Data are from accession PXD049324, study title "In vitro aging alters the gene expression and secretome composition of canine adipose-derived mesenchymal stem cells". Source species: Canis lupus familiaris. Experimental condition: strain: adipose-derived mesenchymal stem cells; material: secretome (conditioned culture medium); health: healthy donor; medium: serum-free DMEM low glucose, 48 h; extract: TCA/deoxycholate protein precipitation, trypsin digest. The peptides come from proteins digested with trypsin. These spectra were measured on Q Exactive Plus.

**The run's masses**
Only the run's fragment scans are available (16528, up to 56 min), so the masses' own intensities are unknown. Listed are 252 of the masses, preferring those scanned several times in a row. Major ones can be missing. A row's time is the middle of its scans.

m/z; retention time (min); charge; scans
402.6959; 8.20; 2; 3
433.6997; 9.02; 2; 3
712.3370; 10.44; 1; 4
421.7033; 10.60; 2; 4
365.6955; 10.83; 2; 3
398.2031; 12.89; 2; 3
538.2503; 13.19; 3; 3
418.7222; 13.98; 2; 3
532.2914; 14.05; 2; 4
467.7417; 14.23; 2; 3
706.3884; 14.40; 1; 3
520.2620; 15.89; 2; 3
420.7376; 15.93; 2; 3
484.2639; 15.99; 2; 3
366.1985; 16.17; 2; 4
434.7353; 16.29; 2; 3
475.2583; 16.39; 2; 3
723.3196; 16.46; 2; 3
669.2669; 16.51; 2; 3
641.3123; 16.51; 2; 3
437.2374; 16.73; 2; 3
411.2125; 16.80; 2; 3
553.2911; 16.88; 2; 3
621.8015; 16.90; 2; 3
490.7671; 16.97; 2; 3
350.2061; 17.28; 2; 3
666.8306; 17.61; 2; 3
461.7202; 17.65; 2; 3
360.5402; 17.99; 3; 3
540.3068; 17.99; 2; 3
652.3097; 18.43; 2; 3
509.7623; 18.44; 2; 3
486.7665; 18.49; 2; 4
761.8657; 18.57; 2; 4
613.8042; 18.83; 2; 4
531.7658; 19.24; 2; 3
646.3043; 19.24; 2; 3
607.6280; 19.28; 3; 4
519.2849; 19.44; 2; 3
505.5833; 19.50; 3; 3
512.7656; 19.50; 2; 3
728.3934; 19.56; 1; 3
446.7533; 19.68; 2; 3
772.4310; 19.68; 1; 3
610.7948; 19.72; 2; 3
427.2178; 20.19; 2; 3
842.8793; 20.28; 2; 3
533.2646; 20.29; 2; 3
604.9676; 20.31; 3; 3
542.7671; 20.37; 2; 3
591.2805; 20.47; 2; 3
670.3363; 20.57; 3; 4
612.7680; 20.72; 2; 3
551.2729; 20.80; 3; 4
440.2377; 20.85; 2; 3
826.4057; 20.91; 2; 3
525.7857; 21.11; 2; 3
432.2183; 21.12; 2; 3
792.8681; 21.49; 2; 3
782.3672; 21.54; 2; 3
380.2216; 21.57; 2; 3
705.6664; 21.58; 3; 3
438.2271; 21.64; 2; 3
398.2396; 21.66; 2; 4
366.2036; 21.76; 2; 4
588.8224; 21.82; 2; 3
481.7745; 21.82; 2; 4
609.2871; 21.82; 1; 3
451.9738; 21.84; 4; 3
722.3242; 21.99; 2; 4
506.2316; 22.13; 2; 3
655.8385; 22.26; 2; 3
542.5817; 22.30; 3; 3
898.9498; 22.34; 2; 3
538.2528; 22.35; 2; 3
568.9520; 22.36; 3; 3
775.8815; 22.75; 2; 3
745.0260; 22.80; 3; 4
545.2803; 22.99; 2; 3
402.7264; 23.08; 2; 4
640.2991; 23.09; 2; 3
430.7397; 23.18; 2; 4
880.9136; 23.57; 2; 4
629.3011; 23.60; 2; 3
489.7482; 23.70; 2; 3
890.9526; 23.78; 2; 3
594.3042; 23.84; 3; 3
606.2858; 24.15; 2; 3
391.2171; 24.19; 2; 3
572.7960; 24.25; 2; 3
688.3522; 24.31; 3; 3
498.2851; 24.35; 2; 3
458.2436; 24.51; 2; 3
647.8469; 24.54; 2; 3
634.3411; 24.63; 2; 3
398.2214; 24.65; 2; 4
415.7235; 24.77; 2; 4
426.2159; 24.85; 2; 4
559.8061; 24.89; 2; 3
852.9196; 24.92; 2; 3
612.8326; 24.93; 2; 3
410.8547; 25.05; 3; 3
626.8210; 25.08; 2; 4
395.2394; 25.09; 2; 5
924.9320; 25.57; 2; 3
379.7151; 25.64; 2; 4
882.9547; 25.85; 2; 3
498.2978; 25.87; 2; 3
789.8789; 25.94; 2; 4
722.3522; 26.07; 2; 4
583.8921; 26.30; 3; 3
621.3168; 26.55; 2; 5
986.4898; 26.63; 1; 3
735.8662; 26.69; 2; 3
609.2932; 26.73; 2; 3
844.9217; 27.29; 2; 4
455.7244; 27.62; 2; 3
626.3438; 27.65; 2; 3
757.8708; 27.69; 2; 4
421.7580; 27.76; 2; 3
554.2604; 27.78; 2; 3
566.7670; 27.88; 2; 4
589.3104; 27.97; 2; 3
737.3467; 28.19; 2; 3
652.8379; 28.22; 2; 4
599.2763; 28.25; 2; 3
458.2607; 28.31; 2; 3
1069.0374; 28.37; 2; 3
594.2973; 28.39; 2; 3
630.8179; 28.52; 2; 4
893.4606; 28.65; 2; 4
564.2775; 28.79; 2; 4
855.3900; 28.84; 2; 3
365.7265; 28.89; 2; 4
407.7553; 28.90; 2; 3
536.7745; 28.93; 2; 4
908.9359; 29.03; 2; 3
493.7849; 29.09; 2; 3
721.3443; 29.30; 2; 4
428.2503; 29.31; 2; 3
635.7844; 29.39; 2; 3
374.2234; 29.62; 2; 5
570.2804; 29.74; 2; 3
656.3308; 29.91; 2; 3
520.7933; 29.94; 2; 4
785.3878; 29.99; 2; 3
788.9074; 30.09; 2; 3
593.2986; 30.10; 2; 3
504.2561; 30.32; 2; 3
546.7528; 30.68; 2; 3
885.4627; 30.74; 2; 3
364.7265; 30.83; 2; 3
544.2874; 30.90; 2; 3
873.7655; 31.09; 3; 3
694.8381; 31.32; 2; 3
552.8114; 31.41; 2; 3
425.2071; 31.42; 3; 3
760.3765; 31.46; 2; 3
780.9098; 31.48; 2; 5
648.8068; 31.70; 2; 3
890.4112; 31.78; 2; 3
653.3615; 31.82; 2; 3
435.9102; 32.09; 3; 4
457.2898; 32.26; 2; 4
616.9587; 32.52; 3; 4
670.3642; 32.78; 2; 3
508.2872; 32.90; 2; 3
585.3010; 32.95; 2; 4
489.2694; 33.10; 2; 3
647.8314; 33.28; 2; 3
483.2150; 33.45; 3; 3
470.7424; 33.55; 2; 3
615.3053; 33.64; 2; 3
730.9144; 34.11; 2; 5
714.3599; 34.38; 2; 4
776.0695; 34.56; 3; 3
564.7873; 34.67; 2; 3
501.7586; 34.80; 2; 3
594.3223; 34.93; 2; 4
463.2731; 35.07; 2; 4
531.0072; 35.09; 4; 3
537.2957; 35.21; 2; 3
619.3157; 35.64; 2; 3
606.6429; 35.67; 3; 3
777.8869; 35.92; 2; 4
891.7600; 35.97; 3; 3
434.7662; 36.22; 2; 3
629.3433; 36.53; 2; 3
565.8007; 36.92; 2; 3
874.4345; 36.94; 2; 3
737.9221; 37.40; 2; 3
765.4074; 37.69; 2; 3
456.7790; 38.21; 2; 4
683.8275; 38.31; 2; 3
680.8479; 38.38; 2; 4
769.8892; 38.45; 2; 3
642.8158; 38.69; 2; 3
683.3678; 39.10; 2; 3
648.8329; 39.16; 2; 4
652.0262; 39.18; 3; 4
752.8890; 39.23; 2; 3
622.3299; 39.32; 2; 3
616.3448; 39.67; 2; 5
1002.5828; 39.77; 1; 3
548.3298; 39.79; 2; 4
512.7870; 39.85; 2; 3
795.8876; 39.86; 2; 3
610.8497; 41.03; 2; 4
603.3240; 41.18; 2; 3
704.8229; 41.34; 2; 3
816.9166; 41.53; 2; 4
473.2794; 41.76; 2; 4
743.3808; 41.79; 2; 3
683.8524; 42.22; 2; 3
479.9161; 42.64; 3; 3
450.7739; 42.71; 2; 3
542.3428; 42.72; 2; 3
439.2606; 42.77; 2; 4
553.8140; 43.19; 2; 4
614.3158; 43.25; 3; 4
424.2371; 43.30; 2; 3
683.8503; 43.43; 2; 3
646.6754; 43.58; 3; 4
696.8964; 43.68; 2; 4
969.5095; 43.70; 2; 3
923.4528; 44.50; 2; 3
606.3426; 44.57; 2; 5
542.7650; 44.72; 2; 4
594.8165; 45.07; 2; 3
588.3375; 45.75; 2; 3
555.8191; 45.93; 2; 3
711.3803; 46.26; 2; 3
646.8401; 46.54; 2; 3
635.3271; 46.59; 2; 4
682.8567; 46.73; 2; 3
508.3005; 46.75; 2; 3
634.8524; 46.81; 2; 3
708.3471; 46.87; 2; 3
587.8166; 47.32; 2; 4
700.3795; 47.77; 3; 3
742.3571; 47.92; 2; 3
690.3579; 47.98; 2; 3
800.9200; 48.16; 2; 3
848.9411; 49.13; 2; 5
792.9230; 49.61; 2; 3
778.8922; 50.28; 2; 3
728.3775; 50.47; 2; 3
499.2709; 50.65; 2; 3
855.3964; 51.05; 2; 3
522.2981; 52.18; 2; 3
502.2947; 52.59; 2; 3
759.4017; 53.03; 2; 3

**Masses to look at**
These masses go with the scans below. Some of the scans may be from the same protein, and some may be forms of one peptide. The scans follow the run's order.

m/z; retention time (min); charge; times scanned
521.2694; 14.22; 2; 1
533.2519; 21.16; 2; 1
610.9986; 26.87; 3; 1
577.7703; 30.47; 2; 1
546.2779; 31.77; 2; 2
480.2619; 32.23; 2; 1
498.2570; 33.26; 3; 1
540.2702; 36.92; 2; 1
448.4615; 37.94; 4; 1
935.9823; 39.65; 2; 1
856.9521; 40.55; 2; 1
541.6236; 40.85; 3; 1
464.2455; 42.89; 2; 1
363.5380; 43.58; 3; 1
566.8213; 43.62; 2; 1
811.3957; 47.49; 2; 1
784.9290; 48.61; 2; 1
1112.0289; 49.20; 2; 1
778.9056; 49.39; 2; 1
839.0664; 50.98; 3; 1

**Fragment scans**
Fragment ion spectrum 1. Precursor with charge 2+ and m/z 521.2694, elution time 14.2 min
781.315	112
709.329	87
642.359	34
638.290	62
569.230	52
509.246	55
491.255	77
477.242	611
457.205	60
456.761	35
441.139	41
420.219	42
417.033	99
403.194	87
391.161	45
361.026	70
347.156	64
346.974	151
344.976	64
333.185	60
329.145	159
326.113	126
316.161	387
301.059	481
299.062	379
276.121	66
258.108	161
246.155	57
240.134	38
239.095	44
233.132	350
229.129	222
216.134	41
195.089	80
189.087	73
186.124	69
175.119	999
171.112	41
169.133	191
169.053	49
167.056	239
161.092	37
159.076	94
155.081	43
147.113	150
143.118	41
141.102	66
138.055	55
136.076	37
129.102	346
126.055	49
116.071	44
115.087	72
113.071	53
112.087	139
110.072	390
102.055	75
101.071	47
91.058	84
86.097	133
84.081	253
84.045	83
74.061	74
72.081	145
Candidate peptides:
* HGSNIEAVSK (good, 90%)
Protein: Acetyl-CoA acetyltransferase 2 (ACAT2, A0A8C0NFX7)
Fragment matches:
ion	m/z
imm V	72.081
imm E-H2O	84.045
imm K-NH3	84.081
imm L/I	86.097
imm E	102.055
imm H	110.072
y1-H2O	129.102
y1	147.113
b2	195.089
y2-H2O	216.134
b5	509.246
b6	638.290
b7	709.329

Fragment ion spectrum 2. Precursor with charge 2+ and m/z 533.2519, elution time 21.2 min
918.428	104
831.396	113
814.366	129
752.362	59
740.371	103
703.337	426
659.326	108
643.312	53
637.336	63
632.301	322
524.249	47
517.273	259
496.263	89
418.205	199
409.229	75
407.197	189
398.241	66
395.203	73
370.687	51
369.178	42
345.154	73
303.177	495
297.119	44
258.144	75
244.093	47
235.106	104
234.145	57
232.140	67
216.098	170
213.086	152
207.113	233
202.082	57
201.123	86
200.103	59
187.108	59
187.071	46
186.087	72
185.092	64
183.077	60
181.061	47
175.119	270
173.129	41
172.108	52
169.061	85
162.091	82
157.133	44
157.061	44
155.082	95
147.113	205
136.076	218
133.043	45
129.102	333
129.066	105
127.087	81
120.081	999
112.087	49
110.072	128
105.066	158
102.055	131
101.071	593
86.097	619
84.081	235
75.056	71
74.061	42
Candidate peptides:
* FSQADVDAGR (firm, 99%)
Protein: Chondroitin sulfate proteoglycan 4 (CSPG4, A0A8P0SVB0)
Fragment matches:
ion	m/z
imm Q	101.071
imm R-NH3	112.087
imm F	120.081
int(AG)	129.066
int(QA-CO)	172.108
y1	175.119
int(AD)	187.071
int(QA)	200.103
a2	207.113
int(SQ)	216.098
y2	232.140
b2	235.106
int(DAG)	244.093
y3	303.177
b3-H2O	345.154
y8-H2O(2+)	407.197
y4	418.205
y5	517.273
parent-H2O(2+)	524.249
y6	632.301
y7	703.337
y8-NH3	814.366
y8	831.396
y9	918.428

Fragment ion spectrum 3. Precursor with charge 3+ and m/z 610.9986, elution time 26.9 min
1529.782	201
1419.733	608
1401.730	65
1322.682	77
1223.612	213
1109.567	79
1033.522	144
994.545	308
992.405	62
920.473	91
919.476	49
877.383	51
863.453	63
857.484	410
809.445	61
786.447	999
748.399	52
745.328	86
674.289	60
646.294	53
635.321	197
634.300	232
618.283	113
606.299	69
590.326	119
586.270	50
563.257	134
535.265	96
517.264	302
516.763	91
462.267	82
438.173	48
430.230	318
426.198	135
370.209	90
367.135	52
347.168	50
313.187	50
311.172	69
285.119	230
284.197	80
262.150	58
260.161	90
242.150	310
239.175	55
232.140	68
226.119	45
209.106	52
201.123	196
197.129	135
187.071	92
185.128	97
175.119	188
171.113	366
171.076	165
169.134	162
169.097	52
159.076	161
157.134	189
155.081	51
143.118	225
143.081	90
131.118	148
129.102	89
Candidate peptides:
* VAIQPVNDHAPVQTVSR (firm, 99%)
Protein: Chondroitin sulfate proteoglycan 4 (CSPG4, A0A8P0SVB0)
Fragment matches:
ion	m/z
a2	143.118
int(AI-CO)	157.134
int(AP)	169.097
int(PV-CO)	169.134
b2	171.113
y1	175.119
int(AI)	185.128
int(PV)	197.129
int(TV)	201.123
int(QP)	226.119
int(IQ)	242.150
y2	262.150
b3	284.197
int(PVN)	311.172
int(AIQ)	313.187
int(NDH)	367.135
int(PVND)	426.198
int(NDHA)	438.173
y4	462.267
int(PVNDH)	563.257
y5	590.326
y7	786.447
y8	857.484
y9	994.545
y10	1109.567
y11	1223.612
y12	1322.682
y13-H2O	1401.730
y13	1419.733
y14-H2O	1529.782

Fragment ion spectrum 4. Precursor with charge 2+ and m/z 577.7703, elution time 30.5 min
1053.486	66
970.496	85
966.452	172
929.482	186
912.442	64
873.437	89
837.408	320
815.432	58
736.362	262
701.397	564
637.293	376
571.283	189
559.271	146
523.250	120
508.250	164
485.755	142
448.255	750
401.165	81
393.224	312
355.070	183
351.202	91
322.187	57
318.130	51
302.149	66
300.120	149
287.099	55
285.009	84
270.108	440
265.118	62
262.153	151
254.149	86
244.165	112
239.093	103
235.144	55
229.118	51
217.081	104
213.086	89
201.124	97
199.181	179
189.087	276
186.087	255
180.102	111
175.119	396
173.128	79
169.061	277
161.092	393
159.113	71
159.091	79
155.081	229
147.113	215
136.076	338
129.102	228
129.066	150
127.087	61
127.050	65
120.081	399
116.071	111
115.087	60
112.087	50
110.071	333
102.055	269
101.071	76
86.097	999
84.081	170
Candidate peptides:
* TSETVEDAFR (firm, 99%)
Protein: Chondroitin sulfate proteoglycan 4 (CSPG4, A0A8P0SVB0)
Fragment matches:
ion	m/z
imm E	102.055
imm R-NH3	112.087
imm F	120.081
a2	161.092
y1	175.119
b2	189.087
b3-H2O	300.120
b3	318.130
y2	322.187
y3	393.224
b4-H2O	401.165
y4	508.250
y5	637.293
y6	736.362
y7	837.408
y8	966.452
y9	1053.486

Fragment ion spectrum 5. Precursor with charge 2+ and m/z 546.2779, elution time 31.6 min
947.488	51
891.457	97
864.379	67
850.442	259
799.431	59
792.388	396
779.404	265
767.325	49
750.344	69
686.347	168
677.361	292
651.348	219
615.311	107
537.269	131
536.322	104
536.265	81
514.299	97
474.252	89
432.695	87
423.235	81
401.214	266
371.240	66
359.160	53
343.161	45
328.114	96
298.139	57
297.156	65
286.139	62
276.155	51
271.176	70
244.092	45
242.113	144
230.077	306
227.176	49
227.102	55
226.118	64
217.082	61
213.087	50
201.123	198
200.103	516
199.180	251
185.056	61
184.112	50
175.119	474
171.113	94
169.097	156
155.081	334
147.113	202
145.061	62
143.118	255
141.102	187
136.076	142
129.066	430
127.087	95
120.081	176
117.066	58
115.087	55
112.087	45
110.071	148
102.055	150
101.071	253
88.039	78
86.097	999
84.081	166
Candidate peptides:
* SGPAQDLTFR (firm, 99%)
Protein: Chondroitin sulfate proteoglycan 4 (CSPG4, A0A8P0SVB0)
Fragment matches:
ion	m/z
imm L/I	86.097
imm D	88.039
imm Q	101.071
imm R-NH3	112.087
a2	117.066
imm F	120.081
b2	145.061
y1	175.119
int(GPA)	226.118
b3	242.113
int(PAQ)	297.156
y3	423.235
y8(2+)	474.252
y4	536.322
parent-H2O(2+)	537.269
y5	651.348
y6	779.404
y7	850.442
y8	947.488

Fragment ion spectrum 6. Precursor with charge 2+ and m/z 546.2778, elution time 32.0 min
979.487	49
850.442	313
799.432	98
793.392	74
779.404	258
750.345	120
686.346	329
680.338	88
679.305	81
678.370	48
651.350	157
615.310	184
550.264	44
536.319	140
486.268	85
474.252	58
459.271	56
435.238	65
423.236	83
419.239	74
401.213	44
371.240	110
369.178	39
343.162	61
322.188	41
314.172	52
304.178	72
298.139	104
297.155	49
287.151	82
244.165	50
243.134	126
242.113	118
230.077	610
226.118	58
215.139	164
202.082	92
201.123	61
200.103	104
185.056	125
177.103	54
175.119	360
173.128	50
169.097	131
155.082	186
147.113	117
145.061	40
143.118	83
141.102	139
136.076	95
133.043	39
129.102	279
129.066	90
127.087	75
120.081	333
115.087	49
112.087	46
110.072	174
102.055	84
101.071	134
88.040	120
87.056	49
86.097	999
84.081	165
The same precursor as scan 5 and at about the same time. The peaks in common include that scan's b3, y1, y3, y4, y5, y6, y7 and y8(2+).
Candidate peptides:
* SGPAQDLTFR (firm, 99%)
Protein: Chondroitin sulfate proteoglycan 4 (CSPG4, A0A8P0SVB0)
Fragment matches:
ion	m/z
imm L/I	86.097
imm D	88.040
imm Q	101.071
imm R-NH3	112.087
imm F	120.081
b2	145.061
y1	175.119
int(GPA)	226.118
b3	242.113
int(PAQ)	297.155
y2-H2O	304.178
y2	322.188
y3	423.236
y8(2+)	474.252
y4	536.319
y5	651.350
y6	779.404
y7	850.442

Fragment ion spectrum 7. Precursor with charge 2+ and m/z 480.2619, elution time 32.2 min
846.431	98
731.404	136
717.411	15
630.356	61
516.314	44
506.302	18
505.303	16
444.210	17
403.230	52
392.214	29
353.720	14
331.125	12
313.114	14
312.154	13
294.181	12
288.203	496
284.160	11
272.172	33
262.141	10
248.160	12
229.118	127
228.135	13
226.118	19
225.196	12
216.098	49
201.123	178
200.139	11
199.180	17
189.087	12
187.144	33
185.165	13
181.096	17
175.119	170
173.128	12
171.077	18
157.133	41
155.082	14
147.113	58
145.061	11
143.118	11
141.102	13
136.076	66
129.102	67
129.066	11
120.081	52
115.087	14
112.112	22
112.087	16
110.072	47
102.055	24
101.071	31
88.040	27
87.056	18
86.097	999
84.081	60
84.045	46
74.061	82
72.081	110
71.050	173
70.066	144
Candidate peptides:
* LDTNLDIR (firm, 99%)
Protein: Chondroitin sulfate proteoglycan 4 (CSPG4, A0A8P0SVB0)
Fragment matches:
ion	m/z
imm T	74.061
imm L/I	86.097
imm N	87.056
imm D	88.040
imm R-NH3	112.087
y1	175.119
int(NL-CO)	200.139
a2	201.123
int(TN)	216.098
int(NL)	228.135
b2	229.118
y2	288.203
b3-H2O	312.154
int(DTN-H2O)	313.114
int(DTN)	331.125
y3	403.230
b4	444.210
y4	516.314
y5	630.356
y6	731.404
y7	846.431

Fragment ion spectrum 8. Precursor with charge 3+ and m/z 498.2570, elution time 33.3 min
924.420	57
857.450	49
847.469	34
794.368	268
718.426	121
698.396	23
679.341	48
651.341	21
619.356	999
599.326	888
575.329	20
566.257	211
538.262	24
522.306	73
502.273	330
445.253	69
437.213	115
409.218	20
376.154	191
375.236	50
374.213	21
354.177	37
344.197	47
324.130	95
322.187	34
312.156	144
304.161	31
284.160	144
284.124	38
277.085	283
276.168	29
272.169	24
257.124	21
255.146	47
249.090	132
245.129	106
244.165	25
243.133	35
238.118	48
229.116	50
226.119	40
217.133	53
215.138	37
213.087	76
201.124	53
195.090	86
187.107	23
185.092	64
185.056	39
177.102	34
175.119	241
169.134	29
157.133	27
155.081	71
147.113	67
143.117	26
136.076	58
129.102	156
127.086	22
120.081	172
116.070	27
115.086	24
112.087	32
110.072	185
Candidate peptides:
* HGELELDVPGAQAR with an M+1 precursor (firm, 99%)
Protein: Chondroitin sulfate proteoglycan 4 (CSPG4, A0A8P0SVB0)
Fragment matches:
ion	m/z
imm H	110.072
imm R-NH3	112.087
y1	175.119
b2	195.090
int(PGA)	226.119
int(GAQ)	257.124
int(DVP)	312.156
b3	324.130
int(PGAQ)	354.177
y3	374.213
a4	409.218
b4	437.213
y4	445.253
y5	502.273
a5	538.262
b5	566.257
y6	599.326
a6	651.341
b6	679.341
y7	698.396
b7	794.368

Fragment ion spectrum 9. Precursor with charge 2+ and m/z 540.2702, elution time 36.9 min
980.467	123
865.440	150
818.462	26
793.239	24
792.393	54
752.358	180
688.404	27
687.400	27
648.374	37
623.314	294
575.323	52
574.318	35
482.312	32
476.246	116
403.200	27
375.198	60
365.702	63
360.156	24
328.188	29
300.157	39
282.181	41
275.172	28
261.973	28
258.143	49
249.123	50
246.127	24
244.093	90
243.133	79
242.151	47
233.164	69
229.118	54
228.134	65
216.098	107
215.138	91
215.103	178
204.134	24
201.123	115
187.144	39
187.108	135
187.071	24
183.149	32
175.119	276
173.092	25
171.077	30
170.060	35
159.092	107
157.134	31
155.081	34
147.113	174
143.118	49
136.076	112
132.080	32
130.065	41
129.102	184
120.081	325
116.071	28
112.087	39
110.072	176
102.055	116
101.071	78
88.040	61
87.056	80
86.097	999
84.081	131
Candidate peptides:
* VDLEFTAER (firm, 99%)
Protein: Retinoic acid receptor responder 1 (RARRES1, A0A8P0SSU5)
Fragment matches:
ion	m/z
imm L/I	86.097
imm D	88.040
imm E	102.055
imm R-NH3	112.087
imm F	120.081
int(TA-H2O)	155.081
int(TA)	173.092
y1	175.119
a2	187.108
int(DL-CO)	201.123
b2	215.103
int(LE-CO)	215.138
int(DL)	229.118
int(LE)	243.133
int(FT)	249.123
b3	328.188
y3	375.198
y4	476.246
y5	623.314
y6	752.358
y7	865.440
y8	980.467

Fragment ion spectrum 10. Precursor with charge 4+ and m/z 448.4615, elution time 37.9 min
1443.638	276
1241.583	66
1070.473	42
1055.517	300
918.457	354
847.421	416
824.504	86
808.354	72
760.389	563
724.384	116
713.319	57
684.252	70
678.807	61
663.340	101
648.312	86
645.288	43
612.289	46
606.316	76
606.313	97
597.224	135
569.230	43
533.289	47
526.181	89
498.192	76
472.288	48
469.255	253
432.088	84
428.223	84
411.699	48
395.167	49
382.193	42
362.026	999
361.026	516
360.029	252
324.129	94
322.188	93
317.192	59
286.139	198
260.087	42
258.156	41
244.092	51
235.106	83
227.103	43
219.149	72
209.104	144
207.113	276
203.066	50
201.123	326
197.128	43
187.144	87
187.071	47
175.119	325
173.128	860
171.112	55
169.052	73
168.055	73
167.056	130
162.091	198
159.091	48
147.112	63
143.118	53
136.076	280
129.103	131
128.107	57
Candidate peptides:
* FSLSDGEHASPGHFFR (firm, 99%)
Protein: Chondroitin sulfate proteoglycan 4 (CSPG4, A0A8P0SVB0)
Fragment matches:
ion	m/z
y1	175.119
a2	207.113
b2	235.106
int(SDG)	260.087
y2	322.188
int(GEH)	324.129
int(GEHA)	395.167
y3	469.255
y4	606.316
y11-H2O(2+)	612.289
y5	663.340
y12(2+)	678.807
y13-H2O(2+)	713.319
y6	760.389
y7	847.421
y8	918.457
y9	1055.517
y11	1241.583
y13	1443.638

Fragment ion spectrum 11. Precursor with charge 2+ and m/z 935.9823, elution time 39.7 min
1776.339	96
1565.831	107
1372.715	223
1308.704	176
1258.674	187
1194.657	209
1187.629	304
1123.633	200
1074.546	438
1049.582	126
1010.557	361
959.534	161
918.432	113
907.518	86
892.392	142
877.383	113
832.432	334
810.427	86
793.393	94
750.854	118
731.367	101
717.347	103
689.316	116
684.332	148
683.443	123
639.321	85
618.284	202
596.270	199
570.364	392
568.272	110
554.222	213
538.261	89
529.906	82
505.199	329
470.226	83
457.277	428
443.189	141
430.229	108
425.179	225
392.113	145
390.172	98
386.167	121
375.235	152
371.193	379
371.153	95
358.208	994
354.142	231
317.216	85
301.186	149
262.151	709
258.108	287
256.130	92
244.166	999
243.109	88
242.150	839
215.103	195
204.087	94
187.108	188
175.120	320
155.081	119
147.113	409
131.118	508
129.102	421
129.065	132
Candidate peptides:
* LQEQNAIDM[+15.9949]EIIVNPK (firm, 99%)
Protein: UTP--glucose-1-phosphate uridylyltransferase (UGP2, A0A8C0Q7T3)
Fragment matches:
ion	m/z
y1-H2O	129.102
y1	147.113
b2	242.150
int(QN)	243.109
y2	244.166
int(QE)	258.108
y3	358.208
b3	371.193
int(QEQ)	386.167
int(M[+15.9949]EI)	390.172
int(DM[+15.9949]E)	392.113
int(EQNA)	443.189
y4	457.277
int(IDM[+15.9949]E)	505.199
y5	570.364
b5-NH3	596.270
y6	683.443
b6	684.332
y9-CH4SO	1010.557
y9	1074.546
y10-CH4SO	1123.633
y10	1187.629
y11	1258.674
y12	1372.715

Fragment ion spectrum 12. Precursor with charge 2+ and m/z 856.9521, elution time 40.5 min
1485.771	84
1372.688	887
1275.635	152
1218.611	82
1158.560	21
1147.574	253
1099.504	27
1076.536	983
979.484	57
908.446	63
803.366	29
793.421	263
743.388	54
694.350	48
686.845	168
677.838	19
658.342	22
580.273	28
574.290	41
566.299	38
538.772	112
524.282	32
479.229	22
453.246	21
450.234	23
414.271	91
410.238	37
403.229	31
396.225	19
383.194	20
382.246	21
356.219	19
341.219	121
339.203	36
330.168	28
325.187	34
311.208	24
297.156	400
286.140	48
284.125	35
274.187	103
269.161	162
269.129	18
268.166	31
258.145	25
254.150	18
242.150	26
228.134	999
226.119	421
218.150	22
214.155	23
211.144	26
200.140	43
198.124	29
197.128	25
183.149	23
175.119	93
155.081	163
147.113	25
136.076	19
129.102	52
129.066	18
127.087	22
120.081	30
Candidate peptides:
* VQLPGAAPADVQYEVR (firm, 99%)
Protein: Chondroitin sulfate proteoglycan 4 (CSPG4, A0A8P0SVB0)
Fragment matches:
ion	m/z
int(PG-CO)	127.087
int(GA)	129.066
imm Y	136.076
int(PG)	155.081
y1	175.119
int(LP-CO)	183.149
a2	200.140
int(LP)	211.144
int(QL-CO)	214.155
int(PGA)	226.119
b2	228.134
int(QL)	242.150
int(LPG)	268.166
y2	274.187
int(PAD)	284.125
int(ADV)	286.140
int(PGAA)	297.156
int(QLP)	339.203
b3	341.219
int(PADV)	383.194
int(QLPG)	396.225
y3	403.229
y9(2+)	538.772
y4	566.299
y10(2+)	574.290
y13-H2O(2+)	677.838
y13(2+)	686.845
y5	694.350
y14(2+)	743.388
y6	793.421
y7	908.446
y8	979.484
y9	1076.536
y10	1147.574
y11	1218.611
y12	1275.635
y13	1372.688
y14	1485.771

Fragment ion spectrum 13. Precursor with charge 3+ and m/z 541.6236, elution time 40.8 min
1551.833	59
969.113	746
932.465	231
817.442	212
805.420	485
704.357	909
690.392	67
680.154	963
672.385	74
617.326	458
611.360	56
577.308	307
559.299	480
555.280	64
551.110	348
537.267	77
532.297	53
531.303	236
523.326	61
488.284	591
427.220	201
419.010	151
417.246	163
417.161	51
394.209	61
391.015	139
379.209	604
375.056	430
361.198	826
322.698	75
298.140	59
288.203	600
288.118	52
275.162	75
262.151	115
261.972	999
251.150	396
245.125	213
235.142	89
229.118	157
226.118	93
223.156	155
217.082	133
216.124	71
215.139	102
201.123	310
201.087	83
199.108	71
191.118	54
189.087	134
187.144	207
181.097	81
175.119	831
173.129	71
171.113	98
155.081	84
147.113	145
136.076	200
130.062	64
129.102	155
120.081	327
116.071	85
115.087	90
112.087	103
Candidate peptides:
* HLQPTLDLSEAELR with an M+1 precursor (firm, 99%)
Protein: Chondroitin sulfate proteoglycan 4 (CSPG4, A0A8P0SVB0)
Fragment matches:
ion	m/z
imm R-NH3	112.087
int(PT-CO)	171.113
int(LS-CO)	173.129
y1	175.119
int(PT-H2O)	181.097
int(TL-CO)	187.144
int(SE-CO)	189.087
int(PT)	199.108
int(EA)	201.087
int(LS)	201.123
int(TL)	215.139
int(SE)	217.082
a2	223.156
int(QP)	226.118
int(LD)	229.118
b2	251.150
int(SEA)	288.118
y2	288.203
b3-H2O	361.198
b3	379.209
b7-H2O(2+)	394.209
int(SEAE)	417.161
y3	417.246
int(PTLD)	427.220
y4	488.284
b5-H2O	559.299
b5	577.308
y5	617.326
b6-H2O	672.385
b6	690.392
y6	704.357
b7	805.420
y7	817.442
y8	932.465

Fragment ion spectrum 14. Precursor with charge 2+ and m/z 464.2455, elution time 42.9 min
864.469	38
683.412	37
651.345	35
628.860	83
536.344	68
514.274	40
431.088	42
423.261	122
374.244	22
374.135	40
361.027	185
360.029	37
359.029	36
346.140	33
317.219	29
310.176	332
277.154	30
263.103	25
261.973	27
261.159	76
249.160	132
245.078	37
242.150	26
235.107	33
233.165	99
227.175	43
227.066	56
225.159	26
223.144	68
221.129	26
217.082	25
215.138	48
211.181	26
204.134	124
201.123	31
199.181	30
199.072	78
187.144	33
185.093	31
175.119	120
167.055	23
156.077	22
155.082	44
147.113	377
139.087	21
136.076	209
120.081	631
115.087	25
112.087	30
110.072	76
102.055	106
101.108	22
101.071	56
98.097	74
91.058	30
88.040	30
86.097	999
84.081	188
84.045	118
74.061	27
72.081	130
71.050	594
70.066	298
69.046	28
Candidate peptides:
* EDFLLYK (firm, 98%)
Protein: Retinoic acid receptor responder 1 (RARRES1, A0A8P0SSU5)
Fragment matches:
ion	m/z
imm E-H2O	84.045
imm K-NH3	84.081
imm L/I	86.097
imm D	88.040
imm K	101.108
a1	102.055
imm F	120.081
imm Y	136.076
y1	147.113
int(LL-CO)	199.181
a2	217.082
b2-H2O	227.066
int(LL)	227.175
int(FL-CO)	233.165
int(DF-CO)	235.107
b2	245.078
int(LY-CO)	249.160
int(FL)	261.159
int(DF)	263.103
int(LY)	277.154
y2	310.176
b3-H2O	374.135
int(FLL)	374.244
y3	423.261
y4	536.344
y5	683.412

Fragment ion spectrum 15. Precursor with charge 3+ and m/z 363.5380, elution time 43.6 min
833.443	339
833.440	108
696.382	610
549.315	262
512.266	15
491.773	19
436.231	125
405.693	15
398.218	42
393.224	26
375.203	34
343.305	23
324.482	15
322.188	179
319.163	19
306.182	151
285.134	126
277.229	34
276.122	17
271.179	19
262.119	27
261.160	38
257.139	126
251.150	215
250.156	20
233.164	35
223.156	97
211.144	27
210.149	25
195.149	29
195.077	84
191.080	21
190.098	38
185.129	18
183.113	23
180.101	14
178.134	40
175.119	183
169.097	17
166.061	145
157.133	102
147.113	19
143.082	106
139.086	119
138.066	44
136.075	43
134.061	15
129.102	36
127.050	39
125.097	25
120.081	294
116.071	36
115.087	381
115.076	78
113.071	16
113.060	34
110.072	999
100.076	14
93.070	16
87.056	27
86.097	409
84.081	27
Candidate peptides:
* AALHFLNFR (firm, 99%)
Protein: Retinoic acid receptor responder 1 (RARRES1, A0A8P0SSU5)
Fragment matches:
ion	m/z
imm L/I	86.097
imm N	87.056
imm H	110.072
a2	115.087
imm F	120.081
b2	143.082
int(AL-CO)	157.133
y1	175.119
int(AL)	185.129
int(LH-CO)	223.156
int(FL-CO)	233.164
int(LH)	251.150
int(HF-CO)	257.139
int(FL)	261.160
int(NF)	262.119
int(HF)	285.134
y2	322.188
int(FLN)	375.203
b4	393.224
int(LHF)	398.218
y3	436.231
int(HFLN)	512.266
y4	549.315
y5	696.382
y6	833.443

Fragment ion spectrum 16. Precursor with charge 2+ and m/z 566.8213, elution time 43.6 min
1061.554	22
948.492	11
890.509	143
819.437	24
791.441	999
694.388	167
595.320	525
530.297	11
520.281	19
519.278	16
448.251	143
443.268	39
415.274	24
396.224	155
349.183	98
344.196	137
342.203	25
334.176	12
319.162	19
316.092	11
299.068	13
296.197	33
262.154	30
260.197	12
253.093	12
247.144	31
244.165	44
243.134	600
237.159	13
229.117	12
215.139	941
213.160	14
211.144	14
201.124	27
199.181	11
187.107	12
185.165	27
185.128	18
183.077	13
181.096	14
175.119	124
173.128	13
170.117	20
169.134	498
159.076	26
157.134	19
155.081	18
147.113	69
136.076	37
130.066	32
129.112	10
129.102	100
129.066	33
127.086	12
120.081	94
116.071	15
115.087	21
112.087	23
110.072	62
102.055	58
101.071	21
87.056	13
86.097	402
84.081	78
Candidate peptides:
* EIVPVFVSSR (firm, 99%)
Protein: Acetyl-CoA acetyltransferase 2 (ACAT2, A0A8C0NFX7)
Fragment matches:
ion	m/z
imm L/I	86.097
a1	102.055
imm R-NH3	112.087
imm F	120.081
imm R	129.112
y1	175.119
int(IV-CO)	185.165
int(VS)	187.107
int(IV)	213.160
a2	215.139
b2	243.134
int(VF)	247.144
y2	262.154
int(VPV)	296.197
int(FVS)	334.176
b3	342.203
int(PVF)	344.196
y3	349.183
y7(2+)	396.224
int(VPVF)	443.268
y4	448.251
int(PVFVS)	530.297
y5	595.320
y6	694.388
y7	791.441
y8	890.509

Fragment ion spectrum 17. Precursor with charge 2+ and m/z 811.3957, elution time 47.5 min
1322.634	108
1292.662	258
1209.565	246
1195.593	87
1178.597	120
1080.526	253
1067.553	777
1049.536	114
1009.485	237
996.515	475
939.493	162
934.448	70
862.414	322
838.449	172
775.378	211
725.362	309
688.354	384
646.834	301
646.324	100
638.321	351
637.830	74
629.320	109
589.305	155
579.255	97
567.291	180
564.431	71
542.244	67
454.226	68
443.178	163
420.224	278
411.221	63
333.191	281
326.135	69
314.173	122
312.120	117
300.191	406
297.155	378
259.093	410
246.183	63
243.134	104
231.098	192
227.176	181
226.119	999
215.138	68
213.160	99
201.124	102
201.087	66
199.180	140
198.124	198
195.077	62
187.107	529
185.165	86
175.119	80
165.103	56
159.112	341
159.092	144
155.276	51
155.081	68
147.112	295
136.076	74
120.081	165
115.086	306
Candidate peptides:
* EEAPQAGTLSAFSWK (firm, 99%)
Protein: Chondroitin sulfate proteoglycan 4 (CSPG4, A0A8P0SVB0)
Fragment matches:
ion	m/z
imm F	120.081
y1	147.112
imm W	159.092
int(PQ-CO)	198.124
int(EA)	201.087
int(LS)	201.124
int(TL)	215.138
int(PQ)	226.119
a2	231.098
b2	259.093
int(APQ)	297.155
b3-H2O	312.120
y2	333.191
y3	420.224
y4	567.291
y11-H2O(2+)	589.305
y12-H2O(2+)	637.830
y12(2+)	646.834
y6	725.362
y7	838.449
y8	939.493
y9	996.515
y10-H2O	1049.536
y10	1067.553
y12	1292.662

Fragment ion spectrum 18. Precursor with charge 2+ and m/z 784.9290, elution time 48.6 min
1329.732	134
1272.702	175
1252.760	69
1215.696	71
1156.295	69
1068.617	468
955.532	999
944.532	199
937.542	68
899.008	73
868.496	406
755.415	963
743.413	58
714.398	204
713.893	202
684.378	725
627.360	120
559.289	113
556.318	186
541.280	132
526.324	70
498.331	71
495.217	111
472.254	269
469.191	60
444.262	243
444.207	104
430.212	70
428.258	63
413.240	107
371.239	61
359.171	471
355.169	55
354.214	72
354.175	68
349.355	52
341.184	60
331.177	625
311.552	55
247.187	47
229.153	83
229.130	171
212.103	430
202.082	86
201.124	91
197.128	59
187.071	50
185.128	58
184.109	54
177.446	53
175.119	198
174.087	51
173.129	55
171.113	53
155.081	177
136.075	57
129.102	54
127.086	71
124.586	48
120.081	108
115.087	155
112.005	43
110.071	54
Candidate peptides:
* AAPGGFLSLAGAGAGPVR (firm, 99%)
Protein: Chondroitin sulfate proteoglycan 4 (CSPG4, A0A8P0SVB0)
Fragment matches:
ion	m/z
a2	115.087
imm F	120.081
int(PG-CO)	127.086
int(PG)	155.081
int(LS-CO)	173.129
y1	175.119
int(LA)	185.128
int(PV)	197.128
int(LS)	201.124
int(PGG)	212.103
b5	354.175
y3-NH3	354.214
int(PGGF)	359.171
y3	371.239
y4	428.258
int(PGGFL)	472.254
y6	556.318
int(PGGFLS)	559.289
y7	627.360
y8	684.378
y16(2+)	713.893
y16(2+) 13C	714.398
y9	755.415
y10	868.496
y11	955.532
y12	1068.617
y13	1215.696
y14	1272.702
y15	1329.732

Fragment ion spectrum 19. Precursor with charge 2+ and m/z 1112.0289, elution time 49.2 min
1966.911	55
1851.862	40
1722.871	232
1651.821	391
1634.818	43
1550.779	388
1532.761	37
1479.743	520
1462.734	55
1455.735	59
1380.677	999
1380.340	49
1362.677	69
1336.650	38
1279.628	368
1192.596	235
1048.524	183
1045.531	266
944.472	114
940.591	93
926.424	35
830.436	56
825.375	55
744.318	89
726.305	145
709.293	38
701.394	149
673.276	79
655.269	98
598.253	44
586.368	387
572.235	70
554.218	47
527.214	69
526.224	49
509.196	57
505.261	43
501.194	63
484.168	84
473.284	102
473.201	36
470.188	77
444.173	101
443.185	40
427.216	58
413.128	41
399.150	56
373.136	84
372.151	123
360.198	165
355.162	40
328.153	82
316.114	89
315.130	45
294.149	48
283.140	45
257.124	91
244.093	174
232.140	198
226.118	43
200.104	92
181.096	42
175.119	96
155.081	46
Candidate peptides:
* GAQDEATAVTSFTNEDLLQGR (firm, 99%)
Protein: Chondroitin sulfate proteoglycan 4 (CSPG4, A0A8P0SVB0)
Fragment matches:
ion	m/z
y1	175.119
int(AQ)	200.104
y2	232.140
int(QD)	244.093
b3	257.124
int(AQD)	315.130
int(DEA)	316.114
y3	360.198
b4	372.151
int(QDE)	373.136
int(AQDE)	444.173
a5	473.201
y4	473.284
b5-NH3	484.168
b5	501.194
b6-H2O	554.218
b6	572.235
y5	586.368
b7-H2O	655.269
b7	673.276
y6	701.394
b8-H2O	726.305
b8	744.318
b9-H2O	825.375
y7	830.436
b10-H2O	926.424
y8	944.472
y9	1045.531
y10	1192.596
y11	1279.628
y12-H2O	1362.677
y12	1380.677
y13	1479.743
y14-H2O	1532.761
y14	1550.779
y15-NH3	1634.818
y15	1651.821
y16	1722.871

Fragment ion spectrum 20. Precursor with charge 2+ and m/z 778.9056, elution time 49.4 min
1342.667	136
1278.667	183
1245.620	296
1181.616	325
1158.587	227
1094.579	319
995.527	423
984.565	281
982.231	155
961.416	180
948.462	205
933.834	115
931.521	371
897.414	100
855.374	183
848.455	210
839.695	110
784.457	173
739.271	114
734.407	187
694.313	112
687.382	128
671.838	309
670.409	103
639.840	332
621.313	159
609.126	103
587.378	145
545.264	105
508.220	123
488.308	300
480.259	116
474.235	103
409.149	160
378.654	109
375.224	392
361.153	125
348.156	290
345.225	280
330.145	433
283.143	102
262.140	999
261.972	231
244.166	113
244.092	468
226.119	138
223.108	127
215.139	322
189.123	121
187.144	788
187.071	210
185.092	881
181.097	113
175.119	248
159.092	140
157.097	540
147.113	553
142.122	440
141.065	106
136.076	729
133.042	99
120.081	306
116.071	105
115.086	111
Candidate peptides:
* LTPSYFNM[+15.9949]VLIDK (firm, 99%)
Protein: Sushi repeat-containing protein SRPX2 (SRPX2, A0A8C0SMP4)
Fragment matches:
ion	m/z
imm F	120.081
imm Y	136.076
y1	147.113
int(PS-CO)	157.097
int(PS)	185.092
a2	187.144
b2	215.139
y2	262.140
int(PSY-H2O)	330.145
int(PSY)	348.156
int(NM[+15.9949]V)	361.153
y3	375.224
int(NM[+15.9949]VL)	474.235
y4	488.308
int(FNM[+15.9949]V)	508.220
y5	587.378
y11-CH4SO(2+)	639.840
y6-CH4SO	670.409
y11(2+)	671.838
y6	734.407
y7-CH4SO	784.457
y7	848.455
y8-CH4SO	931.521
y8	995.527
y9	1158.587
y10-CH4SO	1181.616
y10	1245.620
y11-CH4SO	1278.667
y11	1342.667

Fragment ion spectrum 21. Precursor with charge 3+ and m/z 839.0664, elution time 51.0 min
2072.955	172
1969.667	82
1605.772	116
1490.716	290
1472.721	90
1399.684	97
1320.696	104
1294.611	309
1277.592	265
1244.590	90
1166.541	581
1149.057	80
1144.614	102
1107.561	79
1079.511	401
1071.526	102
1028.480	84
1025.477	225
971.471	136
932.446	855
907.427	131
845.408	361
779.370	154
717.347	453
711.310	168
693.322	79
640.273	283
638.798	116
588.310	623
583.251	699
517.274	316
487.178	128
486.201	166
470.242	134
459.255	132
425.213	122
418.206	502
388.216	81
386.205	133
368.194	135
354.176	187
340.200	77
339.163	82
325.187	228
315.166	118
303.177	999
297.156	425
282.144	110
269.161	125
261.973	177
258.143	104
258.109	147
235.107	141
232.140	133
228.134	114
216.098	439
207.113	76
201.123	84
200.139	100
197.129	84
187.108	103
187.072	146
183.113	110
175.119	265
Candidate peptides:
* GASVAGPPSWDPVQSFSQEAVDAGR (firm, 99%)
Protein: Chondroitin sulfate proteoglycan 4 (CSPG4, A0A8P0SVB0)
Fragment matches:
ion	m/z
y1	175.119
int(DA)	187.072
int(SV)	187.108
int(PV)	197.129
int(VQ-CO)	200.139
int(SF-CO)	207.113
b3	216.098
int(VQ)	228.134
y2	232.140
int(SF)	235.107
int(QE)	258.109
int(ASV)	258.143
int(PPS)	282.144
b4-H2O	297.156
y3	303.177
b4	315.166
int(PVQ)	325.187
int(GPPS)	339.163
b5-H2O	368.194
b5	386.205
y4	418.206
b6-H2O	425.213
int(PSWD)	486.201
y5	517.274
int(PPSWD)	583.251
y6	588.310
y12-H2O(2+)	638.798
y7	717.347
y8	845.408
y9	932.446
b11	1025.477
y19-NH3(2+)	1028.480
y10	1079.511
y11	1166.541
y12-NH3	1277.592
y12	1294.611
y14-H2O	1472.721
y14	1490.716
y15	1605.772
y19	2072.955

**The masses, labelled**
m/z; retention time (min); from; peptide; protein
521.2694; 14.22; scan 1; HGSNIEAVSK; ACAT2
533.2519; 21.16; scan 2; FSQADVDAGR; CSPG4
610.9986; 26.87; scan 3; VAIQPVNDHAPVQTVSR; CSPG4
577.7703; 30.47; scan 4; TSETVEDAFR; CSPG4
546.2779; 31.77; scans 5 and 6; SGPAQDLTFR; CSPG4
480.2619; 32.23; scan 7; LDTNLDIR; CSPG4
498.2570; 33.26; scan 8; HGELELDVPGAQAR with an M+1 precursor; CSPG4
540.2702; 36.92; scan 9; VDLEFTAER; RARRES1
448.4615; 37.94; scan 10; FSLSDGEHASPGHFFR; CSPG4
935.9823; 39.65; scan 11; LQEQNAIDM[+15.9949]EIIVNPK; UGP2
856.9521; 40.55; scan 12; VQLPGAAPADVQYEVR; CSPG4
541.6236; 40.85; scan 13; HLQPTLDLSEAELR with an M+1 precursor; CSPG4
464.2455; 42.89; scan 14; EDFLLYK; RARRES1
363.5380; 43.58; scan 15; AALHFLNFR; RARRES1
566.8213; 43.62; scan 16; EIVPVFVSSR; ACAT2
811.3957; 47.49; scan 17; EEAPQAGTLSAFSWK; CSPG4
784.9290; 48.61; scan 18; AAPGGFLSLAGAGAGPVR; CSPG4
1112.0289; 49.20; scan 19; GAQDEATAVTSFTNEDLLQGR; CSPG4
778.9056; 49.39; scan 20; LTPSYFNM[+15.9949]VLIDK; SRPX2
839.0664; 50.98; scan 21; GASVAGPPSWDPVQSFSQEAVDAGR; CSPG4

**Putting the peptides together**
- Scans 1 and 16: 2 peptides of Acetyl-CoA acetyltransferase 2 (ACAT2, A0A8C0NFX7). These scans cover residues 201-210 and 224-233 of its 397 residues.
- Scans 2, 3, 4, 5, 6, 7, 8, 10, 12, 13, 17, 18, 19 and 21: 13 peptides of Chondroitin sulfate proteoglycan 4 (CSPG4, A0A8P0SVB0). These scans cover residues 466-479, 493-506, 647-656, 881-890, 965-985, 1025-1041, 1168-1175, 1309-1333, 1425-1439, 1574-1589, 1871-1886, 1888-1905 and 1907-1916 of its 2353 residues.
- Scans 9, 14 and 15: 3 peptides of Retinoic acid receptor responder 1 (RARRES1, A0A8P0SSU5). These scans cover residues 115-123, 151-159 and 203-209 of its 340 residues.